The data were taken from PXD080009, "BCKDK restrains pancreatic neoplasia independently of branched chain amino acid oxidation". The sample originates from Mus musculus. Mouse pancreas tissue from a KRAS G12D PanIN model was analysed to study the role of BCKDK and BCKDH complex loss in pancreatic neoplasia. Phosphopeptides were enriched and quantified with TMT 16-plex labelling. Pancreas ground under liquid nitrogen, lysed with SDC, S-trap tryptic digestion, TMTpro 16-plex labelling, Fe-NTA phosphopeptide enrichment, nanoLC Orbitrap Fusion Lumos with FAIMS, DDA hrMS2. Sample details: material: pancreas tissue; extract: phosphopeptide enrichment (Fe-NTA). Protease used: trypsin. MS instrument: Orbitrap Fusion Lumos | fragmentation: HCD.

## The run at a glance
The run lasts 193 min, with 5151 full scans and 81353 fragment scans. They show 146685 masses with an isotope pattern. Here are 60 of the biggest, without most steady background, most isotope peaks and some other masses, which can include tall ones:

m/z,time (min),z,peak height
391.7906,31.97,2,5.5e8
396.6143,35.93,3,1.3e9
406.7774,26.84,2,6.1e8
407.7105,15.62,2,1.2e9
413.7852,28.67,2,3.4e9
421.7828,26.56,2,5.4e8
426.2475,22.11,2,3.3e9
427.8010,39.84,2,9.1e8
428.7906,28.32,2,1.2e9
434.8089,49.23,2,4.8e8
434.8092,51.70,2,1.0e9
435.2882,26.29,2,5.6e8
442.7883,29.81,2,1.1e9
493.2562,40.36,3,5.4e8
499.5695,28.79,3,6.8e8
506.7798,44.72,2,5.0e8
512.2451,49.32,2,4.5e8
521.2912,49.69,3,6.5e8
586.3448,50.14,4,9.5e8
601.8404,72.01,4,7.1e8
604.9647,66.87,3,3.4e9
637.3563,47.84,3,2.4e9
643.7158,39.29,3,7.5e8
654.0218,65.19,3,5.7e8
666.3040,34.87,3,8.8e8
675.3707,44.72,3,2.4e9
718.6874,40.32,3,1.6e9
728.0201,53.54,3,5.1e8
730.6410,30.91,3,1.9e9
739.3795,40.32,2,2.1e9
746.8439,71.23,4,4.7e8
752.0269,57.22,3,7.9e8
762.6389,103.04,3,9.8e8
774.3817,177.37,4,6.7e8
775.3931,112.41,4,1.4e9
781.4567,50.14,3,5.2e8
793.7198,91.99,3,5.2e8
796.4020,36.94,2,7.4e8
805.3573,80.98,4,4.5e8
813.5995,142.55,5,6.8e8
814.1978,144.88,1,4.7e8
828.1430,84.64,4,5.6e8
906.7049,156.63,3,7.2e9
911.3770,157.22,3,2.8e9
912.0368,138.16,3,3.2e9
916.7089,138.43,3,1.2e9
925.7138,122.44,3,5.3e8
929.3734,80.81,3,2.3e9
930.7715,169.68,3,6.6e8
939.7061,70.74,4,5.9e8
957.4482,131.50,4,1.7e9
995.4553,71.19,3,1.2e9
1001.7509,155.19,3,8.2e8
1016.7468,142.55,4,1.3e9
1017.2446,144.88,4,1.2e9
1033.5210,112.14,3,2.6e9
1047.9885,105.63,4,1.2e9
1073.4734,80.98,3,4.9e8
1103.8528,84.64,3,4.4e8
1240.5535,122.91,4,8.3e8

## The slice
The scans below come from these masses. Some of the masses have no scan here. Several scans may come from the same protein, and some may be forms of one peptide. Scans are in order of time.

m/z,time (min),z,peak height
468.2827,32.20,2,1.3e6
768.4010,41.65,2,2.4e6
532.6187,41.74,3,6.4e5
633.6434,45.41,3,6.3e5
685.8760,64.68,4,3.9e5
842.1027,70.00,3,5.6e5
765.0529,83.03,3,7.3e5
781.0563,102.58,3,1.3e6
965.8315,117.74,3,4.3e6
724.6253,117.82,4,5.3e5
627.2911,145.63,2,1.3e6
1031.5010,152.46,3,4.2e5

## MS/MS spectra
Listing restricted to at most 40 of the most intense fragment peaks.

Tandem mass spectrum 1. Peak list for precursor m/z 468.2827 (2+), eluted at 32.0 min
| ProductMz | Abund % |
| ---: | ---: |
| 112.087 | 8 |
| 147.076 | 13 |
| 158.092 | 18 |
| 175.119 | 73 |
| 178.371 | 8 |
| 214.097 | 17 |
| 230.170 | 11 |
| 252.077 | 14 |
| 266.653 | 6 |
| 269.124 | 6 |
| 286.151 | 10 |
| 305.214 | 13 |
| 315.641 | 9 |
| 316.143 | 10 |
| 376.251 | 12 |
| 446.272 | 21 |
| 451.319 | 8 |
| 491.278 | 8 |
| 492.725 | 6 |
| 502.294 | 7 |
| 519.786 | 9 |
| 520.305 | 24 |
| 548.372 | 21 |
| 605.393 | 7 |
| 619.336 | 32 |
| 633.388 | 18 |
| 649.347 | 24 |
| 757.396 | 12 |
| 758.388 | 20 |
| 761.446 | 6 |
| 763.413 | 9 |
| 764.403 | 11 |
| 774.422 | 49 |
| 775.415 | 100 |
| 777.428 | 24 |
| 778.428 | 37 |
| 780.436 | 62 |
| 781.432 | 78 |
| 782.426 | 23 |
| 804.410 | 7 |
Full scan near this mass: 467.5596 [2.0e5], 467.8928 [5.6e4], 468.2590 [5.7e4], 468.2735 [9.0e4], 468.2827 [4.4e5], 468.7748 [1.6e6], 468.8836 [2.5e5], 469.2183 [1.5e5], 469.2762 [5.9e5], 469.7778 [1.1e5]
Fragment ions: R-NH3 immonium (112.087) | y1-NH3 (158.092) | y1 (175.119) | y3-NH3 (286.151) | cleaved tag (305.214) | b1 (376.251) | b3-H2O (502.294) | b3 (520.305) | a4 (605.393) | b4 (633.388) | b6 (761.446)
Likeliest peptide: [TMTpro]-AGSLAGR 40%
Protein: B-cell lymphoma/leukemia 11B (Bcl11b, Q99PV8), if the peptide is right

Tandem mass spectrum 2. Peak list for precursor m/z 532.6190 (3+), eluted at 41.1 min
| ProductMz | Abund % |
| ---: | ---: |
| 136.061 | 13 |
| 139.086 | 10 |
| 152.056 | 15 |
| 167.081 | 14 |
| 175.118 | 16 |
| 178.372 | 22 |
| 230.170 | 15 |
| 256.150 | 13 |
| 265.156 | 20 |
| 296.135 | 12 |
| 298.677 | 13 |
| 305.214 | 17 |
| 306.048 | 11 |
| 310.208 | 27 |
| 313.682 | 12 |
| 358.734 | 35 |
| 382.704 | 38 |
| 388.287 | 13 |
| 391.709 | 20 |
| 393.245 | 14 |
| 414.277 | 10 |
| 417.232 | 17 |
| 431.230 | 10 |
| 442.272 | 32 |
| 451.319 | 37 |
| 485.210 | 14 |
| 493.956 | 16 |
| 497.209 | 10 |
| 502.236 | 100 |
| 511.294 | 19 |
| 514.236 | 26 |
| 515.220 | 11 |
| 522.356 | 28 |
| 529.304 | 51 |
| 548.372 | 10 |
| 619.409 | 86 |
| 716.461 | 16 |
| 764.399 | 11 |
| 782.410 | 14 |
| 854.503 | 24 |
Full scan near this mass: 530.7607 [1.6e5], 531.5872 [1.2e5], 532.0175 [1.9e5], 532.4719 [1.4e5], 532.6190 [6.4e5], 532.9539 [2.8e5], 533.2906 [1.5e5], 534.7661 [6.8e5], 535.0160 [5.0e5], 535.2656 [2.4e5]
Fragment ions: b2-H2O++ (256.150) | b2++ (265.156) | cleaved tag (305.214) | y3++ (310.208) | b3++ (313.682) | y4++ (358.734) | b5-H3PO4++ (391.709) | y5-H3PO4++ (393.245) | a1 (414.277) | b1 (442.272) | y1 (451.319) | b2-H2O (511.294) | y2 (522.356) | b2 (529.304) | y3 (619.409) | y4 (716.461) | b5-H3PO4 (782.410)
Likeliest peptide: [TMTpro]-HSPSS[Phospho]PPAK[TMTpro] 85%; else [TMTpro]-HSPS[Phospho]SPPAK[TMTpro] 10%
Same sequence; the site is what is uncertain.
Protein: Cingulin-like protein 1 (Cgnl1, Q6AW69)

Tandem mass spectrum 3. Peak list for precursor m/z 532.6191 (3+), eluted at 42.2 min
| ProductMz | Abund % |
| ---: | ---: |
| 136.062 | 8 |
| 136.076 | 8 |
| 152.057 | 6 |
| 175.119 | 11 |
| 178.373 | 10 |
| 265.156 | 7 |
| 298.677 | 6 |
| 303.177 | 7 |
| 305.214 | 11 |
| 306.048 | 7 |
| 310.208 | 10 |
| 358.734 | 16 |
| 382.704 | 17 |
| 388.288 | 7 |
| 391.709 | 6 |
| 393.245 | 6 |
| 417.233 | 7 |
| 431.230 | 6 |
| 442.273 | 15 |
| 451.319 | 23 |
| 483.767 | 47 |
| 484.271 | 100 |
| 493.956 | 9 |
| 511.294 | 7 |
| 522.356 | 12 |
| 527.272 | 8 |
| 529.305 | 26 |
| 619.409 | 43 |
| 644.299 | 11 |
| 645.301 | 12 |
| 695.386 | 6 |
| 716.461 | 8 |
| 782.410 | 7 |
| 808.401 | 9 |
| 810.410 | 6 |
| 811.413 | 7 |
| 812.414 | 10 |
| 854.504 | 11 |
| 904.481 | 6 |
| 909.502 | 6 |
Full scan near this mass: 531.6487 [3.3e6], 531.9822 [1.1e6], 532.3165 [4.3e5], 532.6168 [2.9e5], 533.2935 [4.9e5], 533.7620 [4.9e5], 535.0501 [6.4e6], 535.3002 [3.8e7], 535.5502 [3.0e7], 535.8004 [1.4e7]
Same precursor as scan 2. Recurring here: that scan's b2, b2++, y1, y2, y3, y3++, y4 and y4++.
Fragment ions: b2++ (265.156) | cleaved tag (305.214) | y3++ (310.208) | y4++ (358.734) | b5-H3PO4++ (391.709) | y5-H3PO4++ (393.245) | b1 (442.273) | y1 (451.319) | b2-H2O (511.294) | y2 (522.356) | b2 (529.305) | y3 (619.409) | b4-H2O (695.386) | y4 (716.461) | b5-H3PO4 (782.410)
Likeliest peptide: [TMTpro]-HSPSS[Phospho]PPAK[TMTpro] 90%; else [TMTpro]-HSPS[Phospho]SPPAK[TMTpro] 10%
Same sequence; the site is what is uncertain.
Protein: Cingulin-like protein 1 (Cgnl1, Q6AW69)

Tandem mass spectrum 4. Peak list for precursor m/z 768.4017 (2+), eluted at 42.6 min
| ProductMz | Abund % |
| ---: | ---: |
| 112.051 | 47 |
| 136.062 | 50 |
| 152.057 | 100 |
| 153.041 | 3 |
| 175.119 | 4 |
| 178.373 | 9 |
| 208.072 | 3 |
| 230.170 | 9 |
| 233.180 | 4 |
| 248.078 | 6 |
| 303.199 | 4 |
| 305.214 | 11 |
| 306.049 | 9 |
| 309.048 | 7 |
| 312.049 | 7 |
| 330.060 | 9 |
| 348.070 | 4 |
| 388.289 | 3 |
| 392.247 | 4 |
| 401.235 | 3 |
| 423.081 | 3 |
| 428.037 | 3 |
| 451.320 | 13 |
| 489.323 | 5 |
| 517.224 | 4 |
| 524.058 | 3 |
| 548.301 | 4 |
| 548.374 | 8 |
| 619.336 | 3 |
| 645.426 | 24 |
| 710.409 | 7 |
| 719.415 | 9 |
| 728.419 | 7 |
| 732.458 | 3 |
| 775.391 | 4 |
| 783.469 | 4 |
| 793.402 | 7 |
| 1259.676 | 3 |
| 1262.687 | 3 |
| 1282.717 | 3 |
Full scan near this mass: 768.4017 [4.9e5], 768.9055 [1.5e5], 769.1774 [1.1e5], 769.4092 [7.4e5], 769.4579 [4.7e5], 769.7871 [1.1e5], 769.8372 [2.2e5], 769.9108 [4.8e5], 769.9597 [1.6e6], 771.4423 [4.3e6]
Fragment ions: cleaved tag (305.214) | b1 (392.247) | y1 (451.320) | b3-H3PO4 (548.301) | y2 (548.374) | b4-H3PO4 (619.336) | y3 (645.426) | p-H3PO4++ (719.415) | y4 (732.458) | b6-H3PO4 (793.402)
Likeliest peptide: [TMTpro]-SSS[Phospho]ASSPPK[TMTpro] 40%; else [TMTpro]-SS[Phospho]SASSPPK[TMTpro] 30%; else [TMTpro]-SSSAS[Phospho]SPPK[TMTpro] 25%
Same sequence; the site is what is uncertain.
Protein: Methyl-CpG-binding protein 2 (Mecp2, Q9Z2D6)

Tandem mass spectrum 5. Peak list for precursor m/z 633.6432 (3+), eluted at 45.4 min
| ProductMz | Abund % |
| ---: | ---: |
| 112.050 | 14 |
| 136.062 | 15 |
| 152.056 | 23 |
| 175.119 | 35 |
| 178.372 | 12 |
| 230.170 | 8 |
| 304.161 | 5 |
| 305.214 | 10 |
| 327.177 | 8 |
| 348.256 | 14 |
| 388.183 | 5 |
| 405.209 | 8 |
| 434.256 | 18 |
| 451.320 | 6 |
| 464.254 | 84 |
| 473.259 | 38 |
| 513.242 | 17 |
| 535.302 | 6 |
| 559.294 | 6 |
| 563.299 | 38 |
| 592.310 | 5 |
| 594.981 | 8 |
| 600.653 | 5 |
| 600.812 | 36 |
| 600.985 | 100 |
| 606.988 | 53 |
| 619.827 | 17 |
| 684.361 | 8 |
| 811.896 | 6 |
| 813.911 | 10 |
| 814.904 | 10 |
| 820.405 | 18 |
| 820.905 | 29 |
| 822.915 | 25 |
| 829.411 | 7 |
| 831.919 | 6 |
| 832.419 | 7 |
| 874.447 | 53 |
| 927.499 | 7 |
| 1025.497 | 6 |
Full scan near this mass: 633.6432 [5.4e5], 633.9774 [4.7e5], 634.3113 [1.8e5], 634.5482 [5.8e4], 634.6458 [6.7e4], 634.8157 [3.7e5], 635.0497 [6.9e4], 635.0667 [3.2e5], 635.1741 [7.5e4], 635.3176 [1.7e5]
Fragment ions: y1 (175.119) | y2 (304.161) | cleaved tag (305.214) | y3-NH3 (388.183) | y3 (405.209) | b1 (434.256) | y8-H3PO4++ (464.254) | y8++ (513.242) | a2 (535.302) | b7++ (559.294) | b2 (563.299) | b8-H3PO4++ (600.812) | p-H3PO4+++ (600.985) | y11-H3PO4++ (619.827) | y6-H3PO4 (684.361) | b12-H3PO4++ (813.911) | b5 (874.447) | y8-H3PO4 (927.499)
Likeliest peptide: [TMTpro]-EEPVDSRT[Phospho]PVTER 99%
Protein: Methyl-CpG-binding protein 2 (Mecp2, Q9Z2D6)

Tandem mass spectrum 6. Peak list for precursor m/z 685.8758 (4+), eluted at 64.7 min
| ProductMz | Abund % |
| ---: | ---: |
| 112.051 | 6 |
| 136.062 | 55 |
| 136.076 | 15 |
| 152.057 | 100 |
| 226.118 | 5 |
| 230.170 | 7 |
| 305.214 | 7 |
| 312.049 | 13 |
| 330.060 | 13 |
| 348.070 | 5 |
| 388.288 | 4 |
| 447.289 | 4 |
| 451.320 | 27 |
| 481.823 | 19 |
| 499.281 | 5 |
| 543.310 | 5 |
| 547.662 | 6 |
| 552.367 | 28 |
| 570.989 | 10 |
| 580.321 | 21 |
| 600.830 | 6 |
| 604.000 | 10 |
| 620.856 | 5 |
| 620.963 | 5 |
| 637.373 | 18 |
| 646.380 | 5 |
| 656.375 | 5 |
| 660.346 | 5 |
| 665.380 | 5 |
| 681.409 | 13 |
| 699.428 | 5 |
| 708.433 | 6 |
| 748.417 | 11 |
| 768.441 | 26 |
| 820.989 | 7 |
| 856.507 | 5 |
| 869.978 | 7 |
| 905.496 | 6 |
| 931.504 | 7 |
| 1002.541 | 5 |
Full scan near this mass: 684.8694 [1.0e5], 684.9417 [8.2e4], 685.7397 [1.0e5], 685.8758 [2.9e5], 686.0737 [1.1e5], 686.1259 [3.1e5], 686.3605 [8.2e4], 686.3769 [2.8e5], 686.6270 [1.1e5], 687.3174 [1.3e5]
Fragment ions: Y immonium (136.076) | internal PQ (226.118) | cleaved tag (305.214) | y1 (451.320) | b3-H3PO4++ (481.823) | y2 (552.367) | b10+++ (580.321) | b11+++ (604.000) | b5-H2O++ (620.856) | b6-H2O++ (656.375) | b6++ (665.380) | y3 (681.409) | b8-H3PO4++ (708.433) | b8-H2O++ (748.417) | y4 (768.441) | b10-H3PO4++ (820.989) | b11-H3PO4++ (856.507) | b10++ (869.978) | b11++ (905.496) | y5 (931.504) | y6 (1002.541)
Likeliest peptide: [TMTpro]-RK[TMTpro]S[Phospho]PTAPSPQAYSETK[TMTpro] 98%
Protein: Cingulin-like protein 1 (Cgnl1, Q6AW69)

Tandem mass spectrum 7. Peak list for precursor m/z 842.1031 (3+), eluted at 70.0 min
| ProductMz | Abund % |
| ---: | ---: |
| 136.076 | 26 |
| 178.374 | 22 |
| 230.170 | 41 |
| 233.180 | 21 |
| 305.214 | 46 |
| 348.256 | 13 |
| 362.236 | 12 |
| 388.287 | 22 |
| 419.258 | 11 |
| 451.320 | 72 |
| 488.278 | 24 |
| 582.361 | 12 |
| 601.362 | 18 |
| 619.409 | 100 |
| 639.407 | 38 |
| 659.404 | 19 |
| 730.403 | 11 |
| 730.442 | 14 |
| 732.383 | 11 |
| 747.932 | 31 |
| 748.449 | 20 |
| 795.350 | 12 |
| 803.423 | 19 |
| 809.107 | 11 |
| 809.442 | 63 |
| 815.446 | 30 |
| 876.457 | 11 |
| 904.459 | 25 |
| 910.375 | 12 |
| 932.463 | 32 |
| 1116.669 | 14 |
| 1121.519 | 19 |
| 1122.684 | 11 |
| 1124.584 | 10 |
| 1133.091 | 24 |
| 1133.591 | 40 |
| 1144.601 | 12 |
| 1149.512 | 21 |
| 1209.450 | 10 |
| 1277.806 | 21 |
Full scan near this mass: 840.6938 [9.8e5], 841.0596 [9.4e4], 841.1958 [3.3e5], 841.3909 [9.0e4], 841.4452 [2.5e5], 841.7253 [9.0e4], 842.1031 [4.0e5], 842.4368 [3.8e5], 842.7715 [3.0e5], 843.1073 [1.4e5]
Fragment ions: cleaved tag (305.214) | b1 (362.236) | b2 (419.258) | y1 (451.320) | b3-H3PO4 (488.278) | b4-H3PO4 (601.362) | y3 (619.409) | y6++ (639.407) | internal PK[TMTpro]E (659.404) | b5-H3PO4 (730.403) | y4-H2O (730.442) | y8++ (747.932) | y4 (748.449) | p-H3PO4+++ (809.442) | b12-H3PO4++ (904.459) | b7-H3PO4 (932.463) | b9-H3PO4 (1149.512) | y6 (1277.806)
Likeliest peptide: [TMTpro]-GGS[Phospho]LESDGC[Carbamidomethyl]PK[TMTpro]EPAK[TMTpro] 98%
Protein: Methyl-CpG-binding protein 2 (Mecp2, Q9Z2D6)

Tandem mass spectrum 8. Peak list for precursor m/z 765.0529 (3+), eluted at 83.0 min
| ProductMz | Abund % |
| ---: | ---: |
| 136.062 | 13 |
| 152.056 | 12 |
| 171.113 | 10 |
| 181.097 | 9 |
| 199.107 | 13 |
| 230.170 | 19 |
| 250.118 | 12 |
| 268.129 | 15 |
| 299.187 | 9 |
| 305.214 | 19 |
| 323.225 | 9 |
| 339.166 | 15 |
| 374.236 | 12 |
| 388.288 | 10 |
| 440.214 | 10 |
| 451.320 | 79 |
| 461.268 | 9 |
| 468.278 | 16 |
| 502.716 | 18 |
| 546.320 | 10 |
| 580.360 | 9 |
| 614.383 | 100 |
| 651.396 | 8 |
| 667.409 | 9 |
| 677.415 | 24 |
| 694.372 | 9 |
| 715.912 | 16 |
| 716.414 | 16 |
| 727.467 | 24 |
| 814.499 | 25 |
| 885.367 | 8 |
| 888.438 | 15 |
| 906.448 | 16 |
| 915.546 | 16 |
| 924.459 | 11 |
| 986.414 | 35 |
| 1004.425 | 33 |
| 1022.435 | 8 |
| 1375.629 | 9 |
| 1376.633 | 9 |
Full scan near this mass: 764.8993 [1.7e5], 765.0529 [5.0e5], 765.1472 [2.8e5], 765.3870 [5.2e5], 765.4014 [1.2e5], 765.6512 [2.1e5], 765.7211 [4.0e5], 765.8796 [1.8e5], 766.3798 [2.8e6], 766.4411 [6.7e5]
Fragment ions: internal TP-CO (171.113) | internal TP-H2O (181.097) | internal TP (199.107) | cleaved tag (305.214) | y1 (451.320) | b2-H3PO4 (461.268) | y2 (614.383) | y3 (727.467) | y4 (814.499) | y5 (915.546) | b7-H3PO4 (924.459) | b7-H2O (1004.425) | b7 (1022.435)
Likeliest peptide: [TMTpro]-S[Phospho]SSSSTTPTSATSLYK[TMTpro] 40%; else [TMTpro]-SS[Phospho]SSSTTPTSATSLYK[TMTpro] 15%; else [TMTpro]-SSSS[Phospho]STTPTSATSLYK[TMTpro] 10%; else [TMTpro]-SSS[Phospho]SSTTPTSATSLYK[TMTpro] 10%
Same sequence; the site is what is uncertain.
Protein: Cingulin-like protein 1 (Cgnl1, Q6AW69), if the peptide is right

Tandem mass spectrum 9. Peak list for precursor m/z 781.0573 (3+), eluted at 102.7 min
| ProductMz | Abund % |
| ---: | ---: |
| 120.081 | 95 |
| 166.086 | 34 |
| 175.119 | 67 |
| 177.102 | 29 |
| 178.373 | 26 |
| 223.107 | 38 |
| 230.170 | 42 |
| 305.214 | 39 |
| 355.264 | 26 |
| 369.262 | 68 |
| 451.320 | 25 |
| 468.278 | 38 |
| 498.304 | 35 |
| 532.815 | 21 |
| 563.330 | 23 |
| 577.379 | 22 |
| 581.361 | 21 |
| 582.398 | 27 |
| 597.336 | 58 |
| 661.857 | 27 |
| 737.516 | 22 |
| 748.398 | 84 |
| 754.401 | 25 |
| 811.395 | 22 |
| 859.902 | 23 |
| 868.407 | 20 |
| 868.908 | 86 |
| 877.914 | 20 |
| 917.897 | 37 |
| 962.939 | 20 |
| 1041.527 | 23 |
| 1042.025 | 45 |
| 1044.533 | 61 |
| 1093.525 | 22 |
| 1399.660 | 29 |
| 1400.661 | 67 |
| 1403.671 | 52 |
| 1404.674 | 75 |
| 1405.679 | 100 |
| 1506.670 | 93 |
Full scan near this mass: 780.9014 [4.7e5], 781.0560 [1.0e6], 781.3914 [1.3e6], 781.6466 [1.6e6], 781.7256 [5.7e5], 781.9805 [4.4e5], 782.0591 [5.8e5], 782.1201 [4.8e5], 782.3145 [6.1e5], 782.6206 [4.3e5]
Fragment ions: F immonium (120.081) | y1 (175.119) | cleaved tag (305.214) | b1++ (369.262) | y4 (563.330) | b1 (737.516) | p-H3PO4+++ (748.398) | y12-H3PO4 (1506.670)
Likeliest peptide: [TMTpro]-K[TMTpro]PMS[Phospho]QEEMEFIQR 90%
Protein: Alpha-ketoglutarate dehydrogenase component 4 (Kgd4, Q9CQX8)

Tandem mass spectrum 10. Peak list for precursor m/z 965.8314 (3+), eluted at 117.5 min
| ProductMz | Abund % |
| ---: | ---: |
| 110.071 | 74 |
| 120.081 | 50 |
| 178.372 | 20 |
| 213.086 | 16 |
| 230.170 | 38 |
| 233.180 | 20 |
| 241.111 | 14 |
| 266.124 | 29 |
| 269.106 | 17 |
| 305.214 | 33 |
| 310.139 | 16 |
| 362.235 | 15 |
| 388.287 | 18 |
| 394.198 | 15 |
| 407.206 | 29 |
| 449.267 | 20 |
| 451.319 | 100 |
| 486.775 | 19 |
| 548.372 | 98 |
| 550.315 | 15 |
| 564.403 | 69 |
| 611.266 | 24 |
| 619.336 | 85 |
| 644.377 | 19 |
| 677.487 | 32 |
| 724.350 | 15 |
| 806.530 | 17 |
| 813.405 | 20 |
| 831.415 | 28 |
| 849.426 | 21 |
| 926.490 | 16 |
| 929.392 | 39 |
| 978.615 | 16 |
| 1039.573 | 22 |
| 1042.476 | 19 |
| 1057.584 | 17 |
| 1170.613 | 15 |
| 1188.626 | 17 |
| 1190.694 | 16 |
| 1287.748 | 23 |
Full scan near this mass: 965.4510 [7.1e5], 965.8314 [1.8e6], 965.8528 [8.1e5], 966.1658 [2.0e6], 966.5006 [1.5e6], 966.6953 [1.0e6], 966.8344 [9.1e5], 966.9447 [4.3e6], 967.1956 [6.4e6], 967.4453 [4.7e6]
Fragment ions: H immonium (110.071) | internal PD (213.086) | internal MH-CO (241.111) | internal HQ (266.124) | internal MH (269.106) | cleaved tag (305.214) | internal PPD (310.139) | b1 (362.235) | b2 (449.267) | y1 (451.319) | b3 (550.315) | y2 (564.403) | internal PPDTAE (611.266) | b4-H3PO4 (619.336) | y9++ (644.377) | y3 (677.487) | y4 (806.530) | b6-H3PO4 (831.415) | b6 (929.392) | y6 (978.615) | b7 (1042.476) | b8-H3PO4 (1057.584) | b9-H3PO4 (1188.626) | y8 (1190.694) | y9 (1287.748)
Likeliest peptide: [TMTpro]-GSTS[Phospho]PDLLMHQGPPDTAEIIK[TMTpro] 98%
Protein: Alpha-ketoglutarate dehydrogenase component 4 (Kgd4, Q9CQX8)

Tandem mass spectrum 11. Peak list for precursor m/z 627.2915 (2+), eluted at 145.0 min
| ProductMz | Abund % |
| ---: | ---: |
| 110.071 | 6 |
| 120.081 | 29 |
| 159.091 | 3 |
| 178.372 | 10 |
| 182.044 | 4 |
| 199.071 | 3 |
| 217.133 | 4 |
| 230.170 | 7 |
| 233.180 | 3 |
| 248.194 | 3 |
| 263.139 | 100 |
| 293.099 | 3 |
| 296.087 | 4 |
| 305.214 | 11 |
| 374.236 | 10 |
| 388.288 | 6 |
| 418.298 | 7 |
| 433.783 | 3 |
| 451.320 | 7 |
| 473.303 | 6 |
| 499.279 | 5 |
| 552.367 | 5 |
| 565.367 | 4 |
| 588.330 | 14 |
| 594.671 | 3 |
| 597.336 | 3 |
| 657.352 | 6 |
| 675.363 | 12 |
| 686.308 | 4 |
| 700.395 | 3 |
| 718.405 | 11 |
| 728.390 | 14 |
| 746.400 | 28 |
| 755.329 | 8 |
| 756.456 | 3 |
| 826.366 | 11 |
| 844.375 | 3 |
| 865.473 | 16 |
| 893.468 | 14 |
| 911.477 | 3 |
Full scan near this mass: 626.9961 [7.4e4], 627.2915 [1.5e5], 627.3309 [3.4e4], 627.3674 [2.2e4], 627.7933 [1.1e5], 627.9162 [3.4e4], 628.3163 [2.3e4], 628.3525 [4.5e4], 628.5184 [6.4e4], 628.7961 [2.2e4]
Fragment ions: F immonium (120.081) | y2 (263.139) | cleaved tag (305.214) | b2-H3PO4 (473.303) | b3-H3PO4 (588.330) | b4-H3PO4 (675.363) | b3 (686.308) | b5-H3PO4 (746.400) | b4-H2O (755.329) | b5-H2O (826.366) | b5 (844.375) | b6-H3PO4 (893.468)
Likeliest peptide: [TMTpro]-S[Phospho]VDSAFPF 99%
Protein: Cingulin-like protein 1 (Cgnl1, Q6AW69)

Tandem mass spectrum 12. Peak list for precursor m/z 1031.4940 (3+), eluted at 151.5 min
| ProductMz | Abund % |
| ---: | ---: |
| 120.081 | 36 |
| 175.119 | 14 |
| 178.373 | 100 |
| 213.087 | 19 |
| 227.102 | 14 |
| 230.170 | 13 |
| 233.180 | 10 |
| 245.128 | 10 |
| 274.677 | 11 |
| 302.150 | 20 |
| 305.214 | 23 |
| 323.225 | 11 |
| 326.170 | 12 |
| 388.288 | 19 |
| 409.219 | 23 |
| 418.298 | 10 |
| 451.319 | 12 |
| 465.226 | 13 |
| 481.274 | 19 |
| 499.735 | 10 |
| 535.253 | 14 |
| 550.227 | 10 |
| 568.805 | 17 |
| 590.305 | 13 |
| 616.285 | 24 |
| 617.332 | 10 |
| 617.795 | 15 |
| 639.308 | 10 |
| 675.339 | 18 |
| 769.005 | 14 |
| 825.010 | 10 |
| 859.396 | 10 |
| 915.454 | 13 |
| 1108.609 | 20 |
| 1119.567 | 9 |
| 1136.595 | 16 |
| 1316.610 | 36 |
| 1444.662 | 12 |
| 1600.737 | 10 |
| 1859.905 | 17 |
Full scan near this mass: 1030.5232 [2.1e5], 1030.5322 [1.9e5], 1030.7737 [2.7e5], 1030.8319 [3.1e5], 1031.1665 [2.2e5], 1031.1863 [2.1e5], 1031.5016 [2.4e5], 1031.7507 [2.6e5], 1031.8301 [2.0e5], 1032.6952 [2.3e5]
Fragment ions: F immonium (120.081) | y1 (175.119) | b2++ (274.677) | internal PFG (302.150) | cleaved tag (305.214) | y3 (409.219) | b5++ (465.226) | b6-H2O++ (499.735) | b7-H2O++ (535.253) | b8-H3PO4++ (568.805) | b9-H3PO4++ (617.332) | b8++ (617.795) | y5 (639.308) | y7 (915.454) | b8-H3PO4 (1136.595) | y11 (1316.610) | y12 (1444.662)
Likeliest peptide: [TMTpro]-SRS[Phospho]VDSAFPFGLQGNTEYLTEFSR 65%; else [TMTpro]-S[Phospho]RSVDSAFPFGLQGNTEYLTEFSR 10%; else [TMTpro]-SRSVDS[Phospho]AFPFGLQGNTEYLTEFSR 10%
Same sequence; the site is what is uncertain.
Protein: Cingulin-like protein 1 (Cgnl1, Q6AW69)

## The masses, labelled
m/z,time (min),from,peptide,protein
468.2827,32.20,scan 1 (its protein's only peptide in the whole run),[TMTpro]-AGSLAGR (only a guess),"Bcl11b, if the peptide is right (rests on one peptide)"
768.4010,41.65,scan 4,[TMTpro]-SSS[Phospho]ASSPPK[TMTpro] (site uncertain),Mecp2
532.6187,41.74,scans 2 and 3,[TMTpro]-HSPSS[Phospho]PPAK[TMTpro] (site uncertain),Cgnl1
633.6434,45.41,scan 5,[TMTpro]-EEPVDSRT[Phospho]PVTER,Mecp2
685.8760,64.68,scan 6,[TMTpro]-RK[TMTpro]S[Phospho]PTAPSPQAYSETK[TMTpro],Cgnl1
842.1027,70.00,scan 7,[TMTpro]-GGS[Phospho]LESDGC[Carbamidomethyl]PK[TMTpro]EPAK[TMTpro],Mecp2
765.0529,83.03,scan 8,[TMTpro]-S[Phospho]SSSSTTPTSATSLYK[TMTpro] (only a guess),"Cgnl1, if the peptide is right"
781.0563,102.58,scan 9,[TMTpro]-K[TMTpro]PMS[Phospho]QEEMEFIQR,Kgd4
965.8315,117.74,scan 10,[TMTpro]-GSTS[Phospho]PDLLMHQGPPDTAEIIK[TMTpro],Kgd4
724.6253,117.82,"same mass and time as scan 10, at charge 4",[TMTpro]-GSTS[Phospho]PDLLMHQGPPDTAEIIK[TMTpro],Kgd4
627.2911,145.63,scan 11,[TMTpro]-S[Phospho]VDSAFPF,Cgnl1
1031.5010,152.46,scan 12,[TMTpro]-SRS[Phospho]VDSAFPFGLQGNTEYLTEFSR (site uncertain),Cgnl1

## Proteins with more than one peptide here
- Scans 2, 3, 6, 11 and 12: 4 peptides of Cingulin-like protein 1 (Cgnl1, Q6AW69). These scans cover residues 255-270, 387-410 and 439-447 of its 1297 residues. Scan 8 may belong here too.
- Scans 4, 5 and 7: 3 peptides of Methyl-CpG-binding protein 2 (Mecp2, Q9Z2D6). These scans cover residues 355-363, 419-433 and 470-482 of its 484 residues.
- Scans 9 and 10: 2 peptides of Alpha-ketoglutarate dehydrogenase component 4 (Kgd4, Q9CQX8). These scans cover residues 57-77 and 86-98 of its 102 residues.